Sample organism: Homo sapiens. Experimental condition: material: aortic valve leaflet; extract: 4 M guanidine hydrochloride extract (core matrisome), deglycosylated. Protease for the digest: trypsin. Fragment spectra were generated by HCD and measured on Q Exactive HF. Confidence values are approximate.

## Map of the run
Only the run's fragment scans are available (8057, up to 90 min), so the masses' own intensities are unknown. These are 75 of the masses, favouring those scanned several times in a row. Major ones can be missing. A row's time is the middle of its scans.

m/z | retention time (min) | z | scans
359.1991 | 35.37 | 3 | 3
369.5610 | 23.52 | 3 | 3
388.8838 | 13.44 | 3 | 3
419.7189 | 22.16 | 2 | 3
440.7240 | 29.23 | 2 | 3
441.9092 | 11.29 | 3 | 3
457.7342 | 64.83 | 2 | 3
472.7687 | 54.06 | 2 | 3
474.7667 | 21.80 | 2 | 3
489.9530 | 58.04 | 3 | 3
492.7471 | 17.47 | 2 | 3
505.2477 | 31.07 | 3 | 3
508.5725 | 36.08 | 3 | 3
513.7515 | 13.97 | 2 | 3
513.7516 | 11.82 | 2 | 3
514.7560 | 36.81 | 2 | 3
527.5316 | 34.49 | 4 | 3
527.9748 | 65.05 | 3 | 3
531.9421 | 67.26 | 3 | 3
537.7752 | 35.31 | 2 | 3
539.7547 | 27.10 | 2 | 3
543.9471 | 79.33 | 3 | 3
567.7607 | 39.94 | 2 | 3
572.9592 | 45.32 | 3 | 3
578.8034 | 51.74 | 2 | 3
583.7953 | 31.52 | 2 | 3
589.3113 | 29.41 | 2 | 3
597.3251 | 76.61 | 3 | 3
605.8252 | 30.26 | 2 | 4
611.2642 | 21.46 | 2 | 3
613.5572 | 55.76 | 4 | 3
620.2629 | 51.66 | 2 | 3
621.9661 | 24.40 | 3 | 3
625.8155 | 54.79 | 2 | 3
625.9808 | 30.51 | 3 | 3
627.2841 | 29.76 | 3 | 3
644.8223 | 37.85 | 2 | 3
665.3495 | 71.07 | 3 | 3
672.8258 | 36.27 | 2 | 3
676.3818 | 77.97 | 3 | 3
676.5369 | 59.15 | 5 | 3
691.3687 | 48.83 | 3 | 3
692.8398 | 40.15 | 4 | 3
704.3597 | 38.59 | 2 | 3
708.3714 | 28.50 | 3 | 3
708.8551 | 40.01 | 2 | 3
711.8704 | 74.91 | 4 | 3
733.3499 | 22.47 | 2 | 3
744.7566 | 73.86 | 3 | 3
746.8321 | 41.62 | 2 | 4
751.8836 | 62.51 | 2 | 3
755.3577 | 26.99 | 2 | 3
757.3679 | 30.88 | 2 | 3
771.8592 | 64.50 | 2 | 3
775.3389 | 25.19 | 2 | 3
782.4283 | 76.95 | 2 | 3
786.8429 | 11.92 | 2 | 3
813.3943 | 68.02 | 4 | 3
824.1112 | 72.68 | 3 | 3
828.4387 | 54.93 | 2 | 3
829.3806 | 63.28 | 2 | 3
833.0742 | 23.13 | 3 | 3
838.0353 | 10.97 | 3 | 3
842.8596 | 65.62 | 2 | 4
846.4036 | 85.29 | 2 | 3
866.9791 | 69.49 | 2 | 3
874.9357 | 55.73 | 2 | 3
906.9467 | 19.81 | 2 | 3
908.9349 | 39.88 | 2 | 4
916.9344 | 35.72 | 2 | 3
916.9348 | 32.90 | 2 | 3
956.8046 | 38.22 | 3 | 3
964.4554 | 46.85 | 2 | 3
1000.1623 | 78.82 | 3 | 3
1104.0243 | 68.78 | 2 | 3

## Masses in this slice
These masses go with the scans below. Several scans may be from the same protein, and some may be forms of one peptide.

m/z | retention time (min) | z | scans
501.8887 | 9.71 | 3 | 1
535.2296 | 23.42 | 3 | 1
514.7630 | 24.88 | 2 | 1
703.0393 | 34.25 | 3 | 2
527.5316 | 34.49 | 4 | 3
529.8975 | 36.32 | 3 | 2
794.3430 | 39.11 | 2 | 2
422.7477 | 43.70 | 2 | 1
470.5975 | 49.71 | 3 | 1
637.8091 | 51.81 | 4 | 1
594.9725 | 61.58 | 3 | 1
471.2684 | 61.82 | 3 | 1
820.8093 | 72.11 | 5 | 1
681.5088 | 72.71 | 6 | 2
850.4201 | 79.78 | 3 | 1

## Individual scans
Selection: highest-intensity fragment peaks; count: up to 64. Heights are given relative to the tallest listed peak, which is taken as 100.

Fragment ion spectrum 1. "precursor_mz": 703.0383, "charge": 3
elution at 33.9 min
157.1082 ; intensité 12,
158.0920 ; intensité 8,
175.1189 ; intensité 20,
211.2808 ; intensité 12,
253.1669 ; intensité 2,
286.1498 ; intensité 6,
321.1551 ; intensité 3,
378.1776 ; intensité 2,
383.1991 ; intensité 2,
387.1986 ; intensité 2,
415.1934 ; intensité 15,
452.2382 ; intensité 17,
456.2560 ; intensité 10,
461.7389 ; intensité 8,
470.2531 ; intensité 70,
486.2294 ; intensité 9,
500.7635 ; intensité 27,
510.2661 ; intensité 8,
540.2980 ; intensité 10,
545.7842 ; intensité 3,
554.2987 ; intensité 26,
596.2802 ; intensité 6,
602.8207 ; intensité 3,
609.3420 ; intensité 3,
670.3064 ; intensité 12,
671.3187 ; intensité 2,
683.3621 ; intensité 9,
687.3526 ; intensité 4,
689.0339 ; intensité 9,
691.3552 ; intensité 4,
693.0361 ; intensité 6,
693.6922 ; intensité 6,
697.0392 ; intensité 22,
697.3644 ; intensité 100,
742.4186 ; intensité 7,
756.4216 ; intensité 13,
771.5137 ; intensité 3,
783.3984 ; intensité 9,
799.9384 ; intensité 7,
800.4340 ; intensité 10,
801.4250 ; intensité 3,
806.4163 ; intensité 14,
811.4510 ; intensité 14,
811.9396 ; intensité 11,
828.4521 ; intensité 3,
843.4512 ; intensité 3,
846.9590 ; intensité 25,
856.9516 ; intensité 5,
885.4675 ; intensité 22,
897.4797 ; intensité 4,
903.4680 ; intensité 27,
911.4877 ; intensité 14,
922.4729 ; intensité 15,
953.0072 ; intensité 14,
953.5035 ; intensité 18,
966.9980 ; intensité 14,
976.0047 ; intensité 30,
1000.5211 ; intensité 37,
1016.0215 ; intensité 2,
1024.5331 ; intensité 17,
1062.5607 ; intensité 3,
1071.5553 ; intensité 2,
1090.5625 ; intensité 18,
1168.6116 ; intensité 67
Best hit: REEAPSLRPAPPPISGGGYR
Estimated confidence: almost certain
Ions assigned: 175.1189 y(1), 596.2802 y(6), 806.4163 y(8), 903.4680 y(9), 452.2382 y(9)²⁺, 1000.5211 y(10), 500.7635 y(10)²⁺, 1071.5553 y(11), 1168.6116 y(12), 811.4510 y(16)²⁺, 846.9590 y(17)²⁺, 911.4877 y(18)²⁺, 976.0047 y(19)²⁺, 286.1498 b(2), 415.1934 b(3), 486.2294 b(4), 783.3984 b(7), 470.2531 b(8)²⁺, 554.2987 b(10)²⁺, 602.8207 b(11)²⁺, 756.4216 b(14)²⁺, 799.9384 b(15)²⁺, 828.4521 b(16)²⁺, 856.9516 b(17)²⁺, 885.4675 b(18)²⁺, 966.9980 b(19)²⁺, 157.1082 y(1)-H2O, 158.0920 y(1)-NH3, 321.1551 y(2)-NH3, 378.1776 y(3)-NH3, 691.3552 y(7)-H2O, 383.1991 b(7)-H2O²⁺, 922.4729 b(8)-NH3, 461.7389 b(8)-NH3²⁺, 510.2661 b(9)-NH3²⁺, 1090.5625 b(10)-NH3, 545.7842 b(10)-NH3²⁺, 387.1986 a(3), 697.0392 precursor-H2O³⁺, 697.3644 precursor-NH3³⁺, 800.4340 b(15)²⁺ isotope

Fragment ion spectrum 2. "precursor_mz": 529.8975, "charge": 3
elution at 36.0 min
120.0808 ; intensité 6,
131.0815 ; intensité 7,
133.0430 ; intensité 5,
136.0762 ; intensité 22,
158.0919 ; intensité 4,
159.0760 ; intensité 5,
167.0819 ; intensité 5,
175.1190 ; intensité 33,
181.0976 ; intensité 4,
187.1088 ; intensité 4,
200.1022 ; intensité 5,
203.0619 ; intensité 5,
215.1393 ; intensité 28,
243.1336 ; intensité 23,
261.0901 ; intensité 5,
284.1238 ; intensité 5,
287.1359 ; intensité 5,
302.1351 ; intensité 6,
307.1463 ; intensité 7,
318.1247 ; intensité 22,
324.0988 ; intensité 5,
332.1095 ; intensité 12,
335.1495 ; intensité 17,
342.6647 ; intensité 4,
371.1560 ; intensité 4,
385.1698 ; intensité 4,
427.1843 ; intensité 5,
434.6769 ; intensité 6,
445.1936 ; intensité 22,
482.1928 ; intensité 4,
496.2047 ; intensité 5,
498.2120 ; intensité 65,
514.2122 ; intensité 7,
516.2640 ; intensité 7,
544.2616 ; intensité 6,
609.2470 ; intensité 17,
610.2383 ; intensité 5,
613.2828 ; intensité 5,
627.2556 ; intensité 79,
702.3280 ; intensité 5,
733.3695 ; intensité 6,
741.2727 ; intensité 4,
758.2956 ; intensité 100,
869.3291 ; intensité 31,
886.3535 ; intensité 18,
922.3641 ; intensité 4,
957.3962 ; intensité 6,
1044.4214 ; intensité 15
Best hit: LESDVSAQMEYC(cam)R
Estimated confidence: almost certain
Ions assigned: 175.1190 y(1), 335.1495 y(2), 498.2120 y(3), 627.2556 y(4), 758.2956 y(5), 886.3535 y(6), 957.3962 y(7), 1044.4214 y(8), 243.1336 b(2), 445.1936 b(4), 544.2616 b(5), 702.3280 b(7), 158.0919 y(1)-NH3, 318.1247 y(2)-NH3, 609.2470 y(4)-H2O, 741.2727 y(5)-NH3, 869.3291 y(6)-NH3, 434.6769 y(6)-H2O²⁺, 427.1843 b(4)-H2O, 613.2828 b(6)-H2O, 215.1393 a(2), 516.2640 a(5), 131.0815 internal SA-CO, 159.0760 internal SA, 187.1088 internal VS, 200.1022 internal AQ, 261.0901 internal ME, 284.1238 internal SDV-H2O, 287.1359 internal SAQ, 302.1351 internal SDV, 324.0988 internal YC(cam), 332.1095 internal ESD, 133.0430 imm(C(cam)), 136.0762 imm(Y)

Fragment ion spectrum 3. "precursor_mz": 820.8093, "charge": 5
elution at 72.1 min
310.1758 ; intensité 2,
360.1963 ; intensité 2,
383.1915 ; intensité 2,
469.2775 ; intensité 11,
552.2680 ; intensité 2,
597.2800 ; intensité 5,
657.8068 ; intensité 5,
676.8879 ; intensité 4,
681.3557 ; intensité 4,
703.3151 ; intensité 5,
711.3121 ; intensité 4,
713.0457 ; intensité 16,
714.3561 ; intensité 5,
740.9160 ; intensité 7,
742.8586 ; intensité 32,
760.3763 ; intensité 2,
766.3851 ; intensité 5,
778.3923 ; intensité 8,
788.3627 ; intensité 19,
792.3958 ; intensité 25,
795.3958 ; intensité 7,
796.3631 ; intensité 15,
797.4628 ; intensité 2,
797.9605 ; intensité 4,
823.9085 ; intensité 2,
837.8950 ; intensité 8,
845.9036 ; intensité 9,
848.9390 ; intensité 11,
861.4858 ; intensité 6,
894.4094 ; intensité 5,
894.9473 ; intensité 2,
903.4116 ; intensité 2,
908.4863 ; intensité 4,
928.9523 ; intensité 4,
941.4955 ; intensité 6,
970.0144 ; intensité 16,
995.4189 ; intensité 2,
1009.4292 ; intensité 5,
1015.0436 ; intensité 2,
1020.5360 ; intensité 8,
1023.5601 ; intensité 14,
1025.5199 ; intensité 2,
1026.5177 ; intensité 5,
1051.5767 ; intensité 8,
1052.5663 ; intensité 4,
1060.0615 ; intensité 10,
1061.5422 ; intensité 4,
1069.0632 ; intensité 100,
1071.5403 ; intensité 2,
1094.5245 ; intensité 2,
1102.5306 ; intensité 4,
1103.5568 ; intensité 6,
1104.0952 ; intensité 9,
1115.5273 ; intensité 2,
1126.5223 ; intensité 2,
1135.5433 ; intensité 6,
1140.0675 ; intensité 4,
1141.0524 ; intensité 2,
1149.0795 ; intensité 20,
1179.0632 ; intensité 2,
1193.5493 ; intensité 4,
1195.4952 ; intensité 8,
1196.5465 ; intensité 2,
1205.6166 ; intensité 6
Best hit: KAPDAGGC(cam)LHADP(ox)DLGVLC(cam)PTGC(cam)QLQEALLQQERPIR
Estimated confidence: less likely
Ions assigned: 676.8879 y(11)²⁺, 740.9160 y(12)²⁺, 797.4628 y(13)²⁺, 861.4858 y(14)²⁺, 941.4955 y(15)²⁺, 970.0144 y(16)²⁺, 1020.5360 y(17)²⁺, 1069.0632 y(18)²⁺, 713.0457 y(18)³⁺, 1149.0795 y(19)²⁺, 766.3851 y(19)³⁺, 1205.6166 y(20)²⁺, 1193.5493 b(12), 597.2800 b(12)²⁺, 711.3121 b(14)²⁺, 796.3631 b(16)²⁺, 845.9036 b(17)²⁺, 1060.0615 y(18)-H2O²⁺, 1140.0675 y(19)-H2O²⁺

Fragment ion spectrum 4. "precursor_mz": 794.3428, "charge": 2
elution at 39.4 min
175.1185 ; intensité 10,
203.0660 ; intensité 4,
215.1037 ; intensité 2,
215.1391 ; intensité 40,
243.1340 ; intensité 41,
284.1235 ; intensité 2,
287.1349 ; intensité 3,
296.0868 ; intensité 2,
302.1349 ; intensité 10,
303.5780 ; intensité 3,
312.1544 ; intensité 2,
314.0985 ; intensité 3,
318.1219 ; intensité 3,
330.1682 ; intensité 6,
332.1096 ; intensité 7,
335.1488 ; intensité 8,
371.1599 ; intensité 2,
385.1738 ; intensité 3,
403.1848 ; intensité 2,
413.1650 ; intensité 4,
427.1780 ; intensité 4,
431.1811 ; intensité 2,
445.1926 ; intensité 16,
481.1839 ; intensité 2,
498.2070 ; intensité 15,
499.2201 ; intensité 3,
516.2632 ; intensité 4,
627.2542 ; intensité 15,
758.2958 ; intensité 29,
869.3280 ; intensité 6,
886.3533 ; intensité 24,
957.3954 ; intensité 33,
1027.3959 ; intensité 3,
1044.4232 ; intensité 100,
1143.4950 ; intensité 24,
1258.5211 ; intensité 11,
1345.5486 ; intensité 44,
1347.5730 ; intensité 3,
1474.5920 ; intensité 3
Same neutral mass as scan 2, in a different charge state, but 3 min later. Shared peaks include scan 2's y(1), y(2), y(3), y(4), y(5), y(6), y(7) and y(8).
Best hit: LESDVSAQMEYC(cam)R
Estimated confidence: almost certain
Ions assigned: 175.1185 y(1), 335.1488 y(2), 498.2070 y(3), 627.2542 y(4), 758.2958 y(5), 886.3533 y(6), 957.3954 y(7), 1044.4232 y(8), 1143.4950 y(9), 1258.5211 y(10), 1345.5486 y(11), 1474.5920 y(12), 243.1340 b(2), 330.1682 b(3), 445.1926 b(4), 318.1219 y(2)-NH3, 481.1839 y(3)-NH3, 869.3280 y(6)-NH3, 1027.3959 y(8)-NH3, 312.1544 b(3)-H2O, 427.1780 b(4)-H2O, 215.1391 a(2), 203.0660 internal SD, 215.1037 internal DV, 284.1235 internal SDV-H2O, 287.1349 internal SAQ, 302.1349 internal SDV, 314.0985 internal ESD-H2O, 332.1096 internal ESD

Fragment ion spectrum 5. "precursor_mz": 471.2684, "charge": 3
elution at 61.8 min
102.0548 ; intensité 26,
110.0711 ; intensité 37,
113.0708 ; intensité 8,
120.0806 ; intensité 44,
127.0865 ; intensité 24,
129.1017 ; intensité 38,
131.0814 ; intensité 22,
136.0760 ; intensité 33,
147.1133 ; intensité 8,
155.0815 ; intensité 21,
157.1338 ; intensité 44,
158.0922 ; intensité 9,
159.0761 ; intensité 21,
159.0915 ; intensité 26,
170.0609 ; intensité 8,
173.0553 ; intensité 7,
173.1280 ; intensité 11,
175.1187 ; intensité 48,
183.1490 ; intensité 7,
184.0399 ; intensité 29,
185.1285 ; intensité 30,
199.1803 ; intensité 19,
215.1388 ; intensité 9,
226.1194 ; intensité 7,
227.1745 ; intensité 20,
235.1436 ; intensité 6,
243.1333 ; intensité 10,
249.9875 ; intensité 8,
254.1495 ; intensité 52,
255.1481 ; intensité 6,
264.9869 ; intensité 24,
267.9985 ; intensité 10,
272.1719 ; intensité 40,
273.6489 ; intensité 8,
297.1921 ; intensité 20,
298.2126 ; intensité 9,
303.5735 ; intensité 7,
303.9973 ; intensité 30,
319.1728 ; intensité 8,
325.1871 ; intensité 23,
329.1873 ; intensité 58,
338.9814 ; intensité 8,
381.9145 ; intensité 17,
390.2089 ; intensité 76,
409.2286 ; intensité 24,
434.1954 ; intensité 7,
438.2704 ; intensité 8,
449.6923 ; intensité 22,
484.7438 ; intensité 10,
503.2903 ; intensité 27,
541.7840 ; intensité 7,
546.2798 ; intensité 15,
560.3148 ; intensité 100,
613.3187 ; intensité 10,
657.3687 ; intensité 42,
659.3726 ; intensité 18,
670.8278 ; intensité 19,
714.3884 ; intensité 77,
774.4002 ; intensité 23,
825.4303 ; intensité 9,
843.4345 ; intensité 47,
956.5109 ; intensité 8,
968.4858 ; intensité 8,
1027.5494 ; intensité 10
Best hit: GTLLALEGPGLSQR
Estimated confidence: almost certain
Ions assigned: 175.1187 y(1), 390.2089 y(3), 503.2903 y(4), 560.3148 y(5), 657.3687 y(6), 329.1873 y(6)²⁺, 714.3884 y(7), 843.4345 y(8), 956.5109 y(9), 1027.5494 y(10), 159.0761 b(2), 158.0922 y(1)-NH3, 254.1495 b(3)-H2O, 438.2704 b(5)-H2O, 131.0814 a(2), 127.0865 internal GP-CO, 155.0815 internal GP, 157.1338 internal LA-CO, 185.1285 internal LA, 199.1803 internal LL-CO, 215.1388 internal TL, 227.1745 internal LL, 243.1333 internal LE, 298.2126 internal LLA, 325.1871 internal GPGL, 102.0548 imm(E)

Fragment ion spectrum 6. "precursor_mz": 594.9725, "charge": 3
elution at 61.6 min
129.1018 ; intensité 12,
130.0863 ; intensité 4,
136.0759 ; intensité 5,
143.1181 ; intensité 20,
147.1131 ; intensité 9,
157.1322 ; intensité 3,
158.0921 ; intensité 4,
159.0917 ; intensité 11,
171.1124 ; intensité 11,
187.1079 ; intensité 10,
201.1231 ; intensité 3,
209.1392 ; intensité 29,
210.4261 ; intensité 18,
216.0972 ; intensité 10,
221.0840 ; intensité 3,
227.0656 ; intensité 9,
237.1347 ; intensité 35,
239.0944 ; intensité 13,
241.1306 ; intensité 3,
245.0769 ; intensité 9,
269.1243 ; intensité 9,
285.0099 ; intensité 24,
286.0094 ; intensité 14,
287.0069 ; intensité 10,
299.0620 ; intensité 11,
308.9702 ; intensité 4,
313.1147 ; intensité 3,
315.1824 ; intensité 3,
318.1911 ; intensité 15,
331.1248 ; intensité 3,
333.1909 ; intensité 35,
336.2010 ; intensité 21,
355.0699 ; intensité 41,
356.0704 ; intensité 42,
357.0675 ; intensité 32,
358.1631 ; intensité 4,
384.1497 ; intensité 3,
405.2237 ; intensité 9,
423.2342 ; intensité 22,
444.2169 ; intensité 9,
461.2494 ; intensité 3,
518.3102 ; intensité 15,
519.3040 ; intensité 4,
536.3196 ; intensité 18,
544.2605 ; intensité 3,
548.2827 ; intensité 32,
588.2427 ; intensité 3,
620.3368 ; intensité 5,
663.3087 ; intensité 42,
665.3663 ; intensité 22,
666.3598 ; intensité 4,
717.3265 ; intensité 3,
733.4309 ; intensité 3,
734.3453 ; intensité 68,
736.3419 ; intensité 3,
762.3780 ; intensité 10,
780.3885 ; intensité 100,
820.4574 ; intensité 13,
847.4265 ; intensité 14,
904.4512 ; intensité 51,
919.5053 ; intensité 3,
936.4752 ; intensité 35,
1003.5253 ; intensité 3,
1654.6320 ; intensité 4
Best hit: HVVSLEDVGLADSQWK
Estimated confidence: almost certain
Ions assigned: 147.1131 y(1), 333.1909 y(2), 461.2494 y(3), 548.2827 y(4), 663.3087 y(5), 734.3453 y(6), 847.4265 y(7), 904.4512 y(8), 1003.5253 y(9), 237.1347 b(2), 336.2010 b(3), 423.2342 b(4), 536.3196 b(5), 665.3663 b(6), 780.3885 b(7), 936.4752 b(9), 129.1018 y(1)-H2O, 130.0863 y(1)-NH3, 315.1824 y(2)-H2O, 444.2169 y(3)-NH3, 717.3265 y(6)-NH3, 318.1911 b(3)-H2O, 405.2237 b(4)-H2O, 518.3102 b(5)-H2O, 762.3780 b(7)-H2O, 209.1392 a(2), 143.1181 internal GL-CO, 171.1124 internal GL, 187.1079 internal VS, 201.1231 internal SL, 216.0972 internal SQ, 227.0656 internal ED-H2O, 245.0769 internal ED, 313.1147 internal DSQ-H2O, 331.1248 internal DSQ, 358.1631 internal LED, 159.0917 imm(W)

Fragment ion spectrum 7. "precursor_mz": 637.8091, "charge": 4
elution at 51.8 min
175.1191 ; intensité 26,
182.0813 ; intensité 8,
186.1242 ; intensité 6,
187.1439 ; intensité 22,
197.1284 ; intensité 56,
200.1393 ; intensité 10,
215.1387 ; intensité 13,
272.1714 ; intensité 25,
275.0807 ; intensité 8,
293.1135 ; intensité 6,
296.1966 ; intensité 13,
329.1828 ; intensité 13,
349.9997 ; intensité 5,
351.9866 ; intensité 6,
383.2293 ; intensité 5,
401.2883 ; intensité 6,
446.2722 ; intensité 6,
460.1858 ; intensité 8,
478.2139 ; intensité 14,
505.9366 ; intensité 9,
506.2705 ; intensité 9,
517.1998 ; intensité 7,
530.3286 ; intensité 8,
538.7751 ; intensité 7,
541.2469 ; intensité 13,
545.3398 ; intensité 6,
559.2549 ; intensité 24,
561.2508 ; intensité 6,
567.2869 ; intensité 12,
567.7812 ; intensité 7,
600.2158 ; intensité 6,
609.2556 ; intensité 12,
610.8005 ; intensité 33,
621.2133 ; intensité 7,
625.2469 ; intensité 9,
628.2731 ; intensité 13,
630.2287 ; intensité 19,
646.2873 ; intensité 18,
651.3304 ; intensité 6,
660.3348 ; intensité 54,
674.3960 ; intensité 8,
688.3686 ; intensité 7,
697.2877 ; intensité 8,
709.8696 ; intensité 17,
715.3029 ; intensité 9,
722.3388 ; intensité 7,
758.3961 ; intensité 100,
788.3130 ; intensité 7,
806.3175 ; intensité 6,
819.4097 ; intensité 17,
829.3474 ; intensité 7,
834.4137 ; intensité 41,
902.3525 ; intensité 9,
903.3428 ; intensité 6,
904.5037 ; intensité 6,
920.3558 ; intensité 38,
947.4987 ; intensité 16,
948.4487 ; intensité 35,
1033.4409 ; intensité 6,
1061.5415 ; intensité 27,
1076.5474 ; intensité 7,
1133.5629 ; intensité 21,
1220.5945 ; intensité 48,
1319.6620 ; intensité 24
Best hit: TPC(cam)TVSC(cam)NIPVVSGKEC(cam)EEIIR
Estimated confidence: almost certain
Ions assigned: 175.1191 y(1), 401.2883 y(3), 530.3286 y(4), 819.4097 y(6), 948.4487 y(7), 1076.5474 y(8), 538.7751 y(8)²⁺, 1133.5629 y(9), 567.2869 y(9)²⁺, 1220.5945 y(10), 610.8005 y(10)²⁺, 1319.6620 y(11), 660.3348 y(11)²⁺, 709.8696 y(12)²⁺, 758.3961 y(13)²⁺, 505.9366 y(13)³⁺, 460.1858 b(4), 559.2549 b(5), 646.2873 b(6), 806.3175 b(7), 920.3558 b(8), 1033.4409 b(9), 651.3304 y(11)-H2O²⁺, 541.2469 b(5)-H2O, 628.2731 b(6)-H2O, 788.3130 b(7)-H2O, 902.3525 b(8)-H2O, 903.3428 b(8)-NH3, 186.1242 internal GK, 197.1284 internal PV, 275.0807 internal C(cam)N, 296.1966 internal PVV, 383.2293 internal PVVS, 506.2705 y(13)³⁺ isotope
Apparently also in the isolation window: TLNIC(cam)EVGTIR/2 at m/z 638.34, with 215.1387 b(2), 329.1828 b(3), 446.2722 y(4), 545.3398 y(5), 834.4137 y(7), 947.4987 y(8), 1061.5415 y(9)

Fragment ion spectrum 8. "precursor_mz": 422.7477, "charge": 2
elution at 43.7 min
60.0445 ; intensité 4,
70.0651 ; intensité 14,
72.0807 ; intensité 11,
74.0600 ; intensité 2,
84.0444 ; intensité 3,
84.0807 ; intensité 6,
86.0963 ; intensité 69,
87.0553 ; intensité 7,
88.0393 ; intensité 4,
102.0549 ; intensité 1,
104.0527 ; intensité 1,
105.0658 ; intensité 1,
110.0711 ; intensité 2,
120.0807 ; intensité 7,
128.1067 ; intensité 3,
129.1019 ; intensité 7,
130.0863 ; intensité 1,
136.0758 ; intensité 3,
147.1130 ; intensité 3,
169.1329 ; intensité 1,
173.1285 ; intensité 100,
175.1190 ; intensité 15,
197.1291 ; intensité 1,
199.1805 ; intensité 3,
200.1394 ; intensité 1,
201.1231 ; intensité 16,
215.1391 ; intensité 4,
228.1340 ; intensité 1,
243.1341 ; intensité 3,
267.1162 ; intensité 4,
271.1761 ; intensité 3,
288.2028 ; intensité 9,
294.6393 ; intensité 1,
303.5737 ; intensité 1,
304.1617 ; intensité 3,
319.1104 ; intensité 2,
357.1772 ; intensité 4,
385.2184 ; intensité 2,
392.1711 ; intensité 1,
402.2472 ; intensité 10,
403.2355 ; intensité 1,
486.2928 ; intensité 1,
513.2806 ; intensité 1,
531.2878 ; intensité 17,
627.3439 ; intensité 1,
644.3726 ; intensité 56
Best hit: SILENLR
Estimated confidence: highly likely
Could also be: TVLENLR, less likely
More than one peptide fits the precursor and some of the fragments.
Ions assigned for the leading candidate: 175.1190 y(1), 288.2028 y(2), 402.2472 y(3), 531.2878 y(4), 644.3726 y(5), 201.1231 b(2), 271.1761 y(2)-NH3, 385.2184 y(3)-NH3, 513.2806 y(4)-H2O, 627.3439 y(5)-NH3, 60.0445 a(1), 173.1285 a(2), 200.1394 internal NL-CO, 215.1391 internal LE-CO, 228.1340 internal NL, 243.1341 internal LE, 357.1772 internal LEN, 84.0444 imm(E-H2O), 86.0963 imm(L/I), 87.0553 imm(N), 102.0549 imm(E)

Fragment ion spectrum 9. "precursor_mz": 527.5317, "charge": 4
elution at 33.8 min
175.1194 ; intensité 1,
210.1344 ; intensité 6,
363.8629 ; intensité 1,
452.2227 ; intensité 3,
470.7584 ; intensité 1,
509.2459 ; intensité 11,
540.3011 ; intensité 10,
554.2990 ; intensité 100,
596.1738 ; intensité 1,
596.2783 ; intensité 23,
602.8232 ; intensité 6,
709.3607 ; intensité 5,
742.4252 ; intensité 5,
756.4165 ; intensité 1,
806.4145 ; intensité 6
The same neutral mass as scan 1, in a different charge state and at about the same time. The peaks in common include that scan's b(10)²⁺, b(11)²⁺, b(14)²⁺, y(1), y(6) and y(8).
Best hit: REEAPSLRPAPPPISGGGYR
Estimated confidence: highly likely
Ions assigned: 175.1194 y(1), 452.2227 y(4), 509.2459 y(5), 596.2783 y(6), 709.3607 y(7), 806.4145 y(8), 554.2990 b(10)²⁺, 602.8232 b(11)²⁺, 756.4165 b(14)²⁺

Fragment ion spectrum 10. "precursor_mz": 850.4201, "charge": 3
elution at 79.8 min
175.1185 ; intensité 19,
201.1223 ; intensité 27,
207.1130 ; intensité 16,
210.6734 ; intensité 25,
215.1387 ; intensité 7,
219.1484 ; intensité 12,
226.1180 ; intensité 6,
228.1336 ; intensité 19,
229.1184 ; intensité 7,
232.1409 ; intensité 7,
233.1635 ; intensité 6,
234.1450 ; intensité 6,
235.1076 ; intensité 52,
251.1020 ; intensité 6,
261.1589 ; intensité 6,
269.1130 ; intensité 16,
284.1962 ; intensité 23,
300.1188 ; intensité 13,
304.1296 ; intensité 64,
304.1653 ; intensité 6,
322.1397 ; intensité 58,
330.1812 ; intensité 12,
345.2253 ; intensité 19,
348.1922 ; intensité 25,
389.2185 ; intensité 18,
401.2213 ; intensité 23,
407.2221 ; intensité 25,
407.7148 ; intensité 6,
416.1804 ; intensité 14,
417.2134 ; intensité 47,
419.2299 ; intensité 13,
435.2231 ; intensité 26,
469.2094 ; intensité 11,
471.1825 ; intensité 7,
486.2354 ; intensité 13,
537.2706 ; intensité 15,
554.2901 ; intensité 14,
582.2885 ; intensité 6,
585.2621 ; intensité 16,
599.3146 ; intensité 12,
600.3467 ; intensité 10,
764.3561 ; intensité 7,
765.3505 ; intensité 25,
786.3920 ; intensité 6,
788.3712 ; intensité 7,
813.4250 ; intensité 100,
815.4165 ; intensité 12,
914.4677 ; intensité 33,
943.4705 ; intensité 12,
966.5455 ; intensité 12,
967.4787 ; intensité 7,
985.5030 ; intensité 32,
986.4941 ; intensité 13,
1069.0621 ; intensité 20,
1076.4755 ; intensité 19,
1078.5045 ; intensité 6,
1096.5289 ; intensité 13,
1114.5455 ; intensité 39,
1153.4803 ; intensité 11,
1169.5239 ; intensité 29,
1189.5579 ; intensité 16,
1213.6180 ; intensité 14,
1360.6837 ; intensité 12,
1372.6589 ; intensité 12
Best hit: VQC(cam)FGLEQGGLFVEATPQQDIGR
Estimated confidence: almost certain
Ions assigned: 175.1185 y(1), 232.1409 y(2), 345.2253 y(3), 813.4250 y(7), 914.4677 y(8), 985.5030 y(9), 1114.5455 y(10), 1213.6180 y(11), 1360.6837 y(12), 228.1336 b(2), 1076.4755 b(10), 1189.5579 b(11), 1096.5289 y(10)-H2O, 582.2885 internal PQQDI

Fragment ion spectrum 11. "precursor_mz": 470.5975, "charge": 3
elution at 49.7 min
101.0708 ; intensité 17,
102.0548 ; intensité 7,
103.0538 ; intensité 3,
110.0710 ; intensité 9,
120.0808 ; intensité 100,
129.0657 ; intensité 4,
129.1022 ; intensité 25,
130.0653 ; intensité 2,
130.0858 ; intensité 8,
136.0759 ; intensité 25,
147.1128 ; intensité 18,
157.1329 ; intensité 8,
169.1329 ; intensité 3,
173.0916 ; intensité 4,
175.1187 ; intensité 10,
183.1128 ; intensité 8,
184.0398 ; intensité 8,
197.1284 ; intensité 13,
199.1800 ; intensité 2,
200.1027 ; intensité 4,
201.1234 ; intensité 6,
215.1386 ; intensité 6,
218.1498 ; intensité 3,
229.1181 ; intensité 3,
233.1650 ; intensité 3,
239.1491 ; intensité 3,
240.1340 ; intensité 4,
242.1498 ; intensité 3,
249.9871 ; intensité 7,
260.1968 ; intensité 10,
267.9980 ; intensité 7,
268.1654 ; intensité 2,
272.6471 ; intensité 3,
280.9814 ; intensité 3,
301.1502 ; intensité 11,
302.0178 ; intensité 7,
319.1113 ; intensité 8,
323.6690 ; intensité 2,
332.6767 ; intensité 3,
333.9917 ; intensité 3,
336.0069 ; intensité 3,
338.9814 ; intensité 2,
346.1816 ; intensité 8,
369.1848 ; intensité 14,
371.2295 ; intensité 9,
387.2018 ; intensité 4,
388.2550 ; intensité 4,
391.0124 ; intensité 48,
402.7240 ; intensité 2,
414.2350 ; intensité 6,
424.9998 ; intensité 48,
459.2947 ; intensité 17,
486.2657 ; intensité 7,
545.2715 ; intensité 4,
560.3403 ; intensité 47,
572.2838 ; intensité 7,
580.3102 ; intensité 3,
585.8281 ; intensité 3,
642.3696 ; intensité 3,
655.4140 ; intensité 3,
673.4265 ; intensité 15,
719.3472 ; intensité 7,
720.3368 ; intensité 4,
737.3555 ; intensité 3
Best hit: QKEGFFLTAQLK
Estimated confidence: almost certain
Ions assigned: 147.1128 y(1), 260.1968 y(2), 388.2550 y(3), 459.2947 y(4), 560.3403 y(5), 673.4265 y(6), 737.3555 b(6), 369.1848 b(6)²⁺, 129.1022 y(1)-H2O, 130.0858 y(1)-NH3, 371.2295 y(3)-NH3, 655.4140 y(6)-H2O, 239.1491 b(2)-H2O, 240.1340 b(2)-NH3, 120.0808 b(2)-H2O²⁺, 572.2838 b(5)-H2O, 719.3472 b(6)-H2O, 720.3368 b(6)-NH3, 101.0708 a(1), 173.0916 internal TA, 197.1284 internal LT-H2O, 200.1027 internal AQ, 215.1386 internal LT, 242.1498 internal QL, 301.1502 internal TAQ, 414.2350 internal LTAQ, 102.0548 imm(E)

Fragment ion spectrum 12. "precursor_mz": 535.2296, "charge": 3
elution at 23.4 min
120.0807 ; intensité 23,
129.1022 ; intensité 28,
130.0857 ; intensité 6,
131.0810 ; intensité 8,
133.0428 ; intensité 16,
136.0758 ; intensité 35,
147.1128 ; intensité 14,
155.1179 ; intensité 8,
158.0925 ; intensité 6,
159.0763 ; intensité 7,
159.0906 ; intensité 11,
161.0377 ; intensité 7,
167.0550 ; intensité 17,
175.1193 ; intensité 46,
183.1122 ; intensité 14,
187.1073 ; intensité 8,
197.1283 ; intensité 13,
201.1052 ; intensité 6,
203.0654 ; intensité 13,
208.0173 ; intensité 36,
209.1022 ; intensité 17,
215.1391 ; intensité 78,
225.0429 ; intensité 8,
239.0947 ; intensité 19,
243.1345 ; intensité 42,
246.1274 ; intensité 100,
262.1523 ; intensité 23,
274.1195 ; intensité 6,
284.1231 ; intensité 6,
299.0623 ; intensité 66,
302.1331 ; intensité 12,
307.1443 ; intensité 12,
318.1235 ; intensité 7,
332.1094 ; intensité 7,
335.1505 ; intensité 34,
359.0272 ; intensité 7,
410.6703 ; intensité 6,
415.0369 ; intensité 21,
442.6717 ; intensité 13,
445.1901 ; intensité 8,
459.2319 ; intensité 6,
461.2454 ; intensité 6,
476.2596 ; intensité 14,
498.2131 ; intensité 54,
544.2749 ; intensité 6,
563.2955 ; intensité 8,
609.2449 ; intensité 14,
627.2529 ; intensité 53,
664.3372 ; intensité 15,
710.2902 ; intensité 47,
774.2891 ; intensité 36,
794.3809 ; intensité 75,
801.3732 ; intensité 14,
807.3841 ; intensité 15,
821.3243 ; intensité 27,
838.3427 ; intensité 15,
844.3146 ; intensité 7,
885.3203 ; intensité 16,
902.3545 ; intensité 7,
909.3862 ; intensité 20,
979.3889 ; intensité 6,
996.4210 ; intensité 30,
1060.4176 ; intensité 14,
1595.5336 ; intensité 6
Relative to scan 4, the neutral mass is about 16.00 Da heavier. Shared peaks include scan 4's b(2), b(4), y(1), y(2), y(3) and y(4). Moved by the same mass: that scan's y(5) to 774.2891, y(6) to 902.3545, y(8) to 1060.4176.
Best hit: LESDVSAQM(ox)EYC(cam)R
Estimated confidence: almost certain
Ions assigned: 175.1193 y(1), 335.1505 y(2), 498.2131 y(3), 627.2529 y(4), 774.2891 y(5), 902.3545 y(6), 1060.4176 y(8), 243.1345 b(2), 445.1901 b(4), 158.0925 y(1)-NH3, 318.1235 y(2)-NH3, 609.2449 y(4)-H2O, 710.2902 y(5)-CH4SO, 885.3203 y(6)-NH3, 442.6717 y(6)-H2O²⁺, 909.3862 y(7)-CH4SO, 996.4210 y(8)-CH4SO, 215.1391 a(2), 284.1231 internal SDV-H2O, 302.1331 internal SDV, 332.1094 internal ESD, 133.0428 imm(C(cam)), 136.0758 imm(Y)

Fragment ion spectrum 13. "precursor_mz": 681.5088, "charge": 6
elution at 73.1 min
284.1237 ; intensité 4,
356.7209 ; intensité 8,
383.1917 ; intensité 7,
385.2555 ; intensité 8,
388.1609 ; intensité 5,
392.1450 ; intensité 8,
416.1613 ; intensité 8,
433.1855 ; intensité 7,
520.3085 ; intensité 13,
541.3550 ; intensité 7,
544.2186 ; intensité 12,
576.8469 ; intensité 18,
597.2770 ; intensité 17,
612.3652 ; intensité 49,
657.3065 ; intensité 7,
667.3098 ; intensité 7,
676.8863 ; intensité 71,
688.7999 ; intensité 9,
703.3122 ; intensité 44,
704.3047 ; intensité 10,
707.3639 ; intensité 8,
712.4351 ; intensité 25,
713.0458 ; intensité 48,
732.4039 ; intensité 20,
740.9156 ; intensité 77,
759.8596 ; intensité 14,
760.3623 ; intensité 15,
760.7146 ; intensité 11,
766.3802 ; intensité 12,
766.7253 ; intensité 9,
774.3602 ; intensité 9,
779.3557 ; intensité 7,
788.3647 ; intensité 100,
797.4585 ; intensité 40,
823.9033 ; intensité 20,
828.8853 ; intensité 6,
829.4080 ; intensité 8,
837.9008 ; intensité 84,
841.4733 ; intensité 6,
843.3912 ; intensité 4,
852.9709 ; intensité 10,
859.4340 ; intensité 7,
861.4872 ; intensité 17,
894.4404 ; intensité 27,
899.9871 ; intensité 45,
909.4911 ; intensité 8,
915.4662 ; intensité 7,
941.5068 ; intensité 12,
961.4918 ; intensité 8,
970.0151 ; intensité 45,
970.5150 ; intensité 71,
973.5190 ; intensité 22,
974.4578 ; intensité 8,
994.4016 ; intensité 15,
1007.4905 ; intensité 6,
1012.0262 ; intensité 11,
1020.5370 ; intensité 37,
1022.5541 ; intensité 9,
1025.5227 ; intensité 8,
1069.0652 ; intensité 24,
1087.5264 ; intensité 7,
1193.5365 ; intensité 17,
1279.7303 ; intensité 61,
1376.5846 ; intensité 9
Best hit: KAPDAGGC(cam)LHADPDLGVLC(cam)PTGC(cam)QLQEALLQQERPIR
Estimated confidence: almost certain
Ions assigned: 385.2555 y(3), 541.3550 y(4), 520.3085 y(8)²⁺, 576.8469 y(9)²⁺, 612.3652 y(10)²⁺, 676.8863 y(11)²⁺, 740.9156 y(12)²⁺, 797.4585 y(13)²⁺, 861.4872 y(14)²⁺, 941.5068 y(15)²⁺, 970.0151 y(16)²⁺, 1020.5370 y(17)²⁺, 1069.0652 y(18)²⁺, 713.0458 y(18)³⁺, 1193.5365 b(12), 597.2770 b(12)²⁺, 703.3122 b(14)²⁺, 759.8596 b(15)²⁺, 788.3647 b(16)²⁺, 837.9008 b(17)²⁺, 894.4404 b(18)²⁺, 974.4578 b(19)²⁺, 909.4911 y(7)-NH3, 732.4039 y(12)-NH3²⁺, 852.9709 y(14)-NH3²⁺, 961.4918 y(16)-NH3²⁺, 1012.0262 y(17)-NH3²⁺, 779.3557 b(16)-H2O²⁺, 284.1237 internal APD, 383.1917 internal PDLG, 416.1613 internal C(cam)PTG, 544.2186 internal PTGC(cam)Q, 657.3065 internal PTGC(cam)QL, 760.3623 b(15)²⁺ isotope
Apparently also in the isolation window: VFDEFKPLVEEPQNLIK/3 at m/z 682.37, with 712.4351 y(6), 766.3802 b(6), 841.4733 y(7), 970.5150 y(8), 1279.7303 y(11)

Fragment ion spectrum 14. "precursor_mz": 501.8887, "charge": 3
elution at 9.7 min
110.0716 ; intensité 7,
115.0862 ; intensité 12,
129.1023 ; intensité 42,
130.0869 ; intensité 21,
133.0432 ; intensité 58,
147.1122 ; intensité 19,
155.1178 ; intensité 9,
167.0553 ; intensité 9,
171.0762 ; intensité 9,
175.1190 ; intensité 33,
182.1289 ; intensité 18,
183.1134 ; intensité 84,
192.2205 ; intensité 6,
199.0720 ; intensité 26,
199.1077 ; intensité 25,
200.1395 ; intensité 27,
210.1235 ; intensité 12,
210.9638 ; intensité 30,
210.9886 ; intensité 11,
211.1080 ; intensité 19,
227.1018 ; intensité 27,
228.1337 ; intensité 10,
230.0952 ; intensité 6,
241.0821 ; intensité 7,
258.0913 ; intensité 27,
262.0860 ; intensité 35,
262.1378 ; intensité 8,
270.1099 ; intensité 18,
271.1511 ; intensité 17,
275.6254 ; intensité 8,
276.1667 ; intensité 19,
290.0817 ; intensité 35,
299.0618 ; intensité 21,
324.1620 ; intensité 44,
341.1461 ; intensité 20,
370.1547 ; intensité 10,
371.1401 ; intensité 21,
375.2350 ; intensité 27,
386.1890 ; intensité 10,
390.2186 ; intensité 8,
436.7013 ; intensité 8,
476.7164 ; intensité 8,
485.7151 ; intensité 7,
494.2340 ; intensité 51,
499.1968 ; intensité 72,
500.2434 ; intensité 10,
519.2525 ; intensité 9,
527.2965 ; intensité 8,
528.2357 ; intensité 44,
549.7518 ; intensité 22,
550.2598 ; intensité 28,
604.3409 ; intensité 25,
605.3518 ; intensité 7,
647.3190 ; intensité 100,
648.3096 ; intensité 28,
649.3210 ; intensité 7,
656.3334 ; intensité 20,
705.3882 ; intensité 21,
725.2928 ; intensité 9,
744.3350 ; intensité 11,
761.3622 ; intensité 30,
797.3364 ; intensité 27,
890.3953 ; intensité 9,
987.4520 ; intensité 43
Best hit: QVC(cam)EPENPC(cam)KDK
Estimated confidence: almost certain
Ions assigned: 147.1122 y(1), 262.1378 y(2), 550.2598 y(4), 647.3190 y(5), 324.1620 y(5)²⁺, 761.3622 y(6), 890.3953 y(7), 987.4520 y(8), 494.2340 y(8)²⁺, 228.1337 b(2), 129.1023 y(1)-H2O, 130.0869 y(1)-NH3, 744.3350 y(6)-NH3, 436.7013 y(7)-H2O²⁺, 485.7151 y(8)-NH3²⁺, 549.7518 y(9)-H2O²⁺, 210.1235 b(2)-H2O, 211.1080 b(2)-NH3, 370.1547 b(3)-H2O, 371.1401 b(3)-NH3, 499.1968 b(4)-H2O, 725.2928 b(6)-H2O, 200.1395 a(2), 341.1461 internal PEN, 133.0432 imm(C(cam))

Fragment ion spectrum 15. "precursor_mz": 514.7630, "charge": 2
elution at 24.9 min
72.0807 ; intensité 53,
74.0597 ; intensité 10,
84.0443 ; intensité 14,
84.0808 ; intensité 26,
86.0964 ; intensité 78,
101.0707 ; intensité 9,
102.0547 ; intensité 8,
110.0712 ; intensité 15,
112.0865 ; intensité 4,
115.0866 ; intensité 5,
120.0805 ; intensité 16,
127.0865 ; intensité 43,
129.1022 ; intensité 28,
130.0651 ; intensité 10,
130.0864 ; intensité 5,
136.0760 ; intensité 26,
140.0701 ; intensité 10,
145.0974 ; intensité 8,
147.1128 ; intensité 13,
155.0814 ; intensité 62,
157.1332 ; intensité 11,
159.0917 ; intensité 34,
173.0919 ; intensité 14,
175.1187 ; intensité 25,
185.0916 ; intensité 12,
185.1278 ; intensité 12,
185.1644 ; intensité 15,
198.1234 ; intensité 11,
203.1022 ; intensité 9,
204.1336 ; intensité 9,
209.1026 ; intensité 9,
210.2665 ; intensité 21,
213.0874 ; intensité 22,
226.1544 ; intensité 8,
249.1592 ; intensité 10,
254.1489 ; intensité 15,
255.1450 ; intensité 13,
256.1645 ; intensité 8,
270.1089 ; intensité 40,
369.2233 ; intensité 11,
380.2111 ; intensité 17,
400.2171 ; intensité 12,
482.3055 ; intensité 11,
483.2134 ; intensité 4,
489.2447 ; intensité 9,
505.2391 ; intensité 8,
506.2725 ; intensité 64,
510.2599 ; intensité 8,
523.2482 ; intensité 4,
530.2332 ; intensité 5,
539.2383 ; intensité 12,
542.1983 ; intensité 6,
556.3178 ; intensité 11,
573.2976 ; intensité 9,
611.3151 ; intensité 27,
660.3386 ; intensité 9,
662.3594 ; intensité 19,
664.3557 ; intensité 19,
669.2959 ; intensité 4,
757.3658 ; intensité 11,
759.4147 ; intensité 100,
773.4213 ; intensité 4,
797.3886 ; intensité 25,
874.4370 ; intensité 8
Best hit: GPDPGVPAYR
Estimated confidence: almost certain
Ions assigned: 175.1187 y(1), 506.2725 y(4), 662.3594 y(6), 759.4147 y(7), 380.2111 y(7)²⁺, 874.4370 y(8), 155.0814 b(2), 270.1089 b(3), 523.2482 b(6), 489.2447 y(4)-NH3, 505.2391 b(6)-H2O, 127.0865 a(2), 185.0916 internal PD-CO, 213.0874 internal PD, 254.1489 internal PGV, 72.0807 imm(V), 112.0865 imm(R-NH3), 136.0760 imm(Y)

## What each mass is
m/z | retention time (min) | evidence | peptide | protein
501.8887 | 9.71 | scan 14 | QVC(cam)EPENPC(cam)KDK | THBS2
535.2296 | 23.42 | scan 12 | LESDVSAQM(ox)EYC(cam)R | FGB
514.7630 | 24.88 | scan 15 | GPDPGVPAYR | THBS2
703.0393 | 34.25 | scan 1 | REEAPSLRPAPPPISGGGYR | FGB
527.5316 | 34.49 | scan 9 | REEAPSLRPAPPPISGGGYR | FGB
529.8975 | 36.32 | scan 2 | LESDVSAQMEYC(cam)R | FGB
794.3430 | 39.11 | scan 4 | LESDVSAQMEYC(cam)R | FGB
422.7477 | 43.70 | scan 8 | SILENLR | FGB
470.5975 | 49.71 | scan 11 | QKEGFFLTAQLK | THBS2
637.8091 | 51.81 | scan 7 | TPC(cam)TVSC(cam)NIPVVSGKEC(cam)EEIIR | FGB
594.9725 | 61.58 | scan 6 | HVVSLEDVGLADSQWK | THBS2
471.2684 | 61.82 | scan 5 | GTLLALEGPGLSQR | THBS2
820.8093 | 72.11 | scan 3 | KAPDAGGC(cam)LHADP(ox)DLGVLC(cam)PTGC(cam)QLQEALLQQERPIR (only a guess) | FGB, if the peptide is right
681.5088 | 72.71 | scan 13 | KAPDAGGC(cam)LHADPDLGVLC(cam)PTGC(cam)QLQEALLQQERPIR | FGB
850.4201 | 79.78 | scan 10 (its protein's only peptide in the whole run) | VQC(cam)FGLEQGGLFVEATPQQDIGR | METRNL (rests on one peptide)

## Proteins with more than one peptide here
- Scans 1, 2, 4, 7, 8, 9, 12 and 13: 5 peptides of Fibrinogen beta chain (FGB, P02675). These scans cover residues 53-72, 88-124, 200-206 and 212-246 of its 491 residues. Scan 3 may belong here too.
- Scans 5, 6, 11, 14 and 15: 5 peptides of Thrombospondin-2 (THBS2, P35442). These scans cover residues 47-56, 80-91, 98-111, 135-150 and 644-655 of its 1172 residues.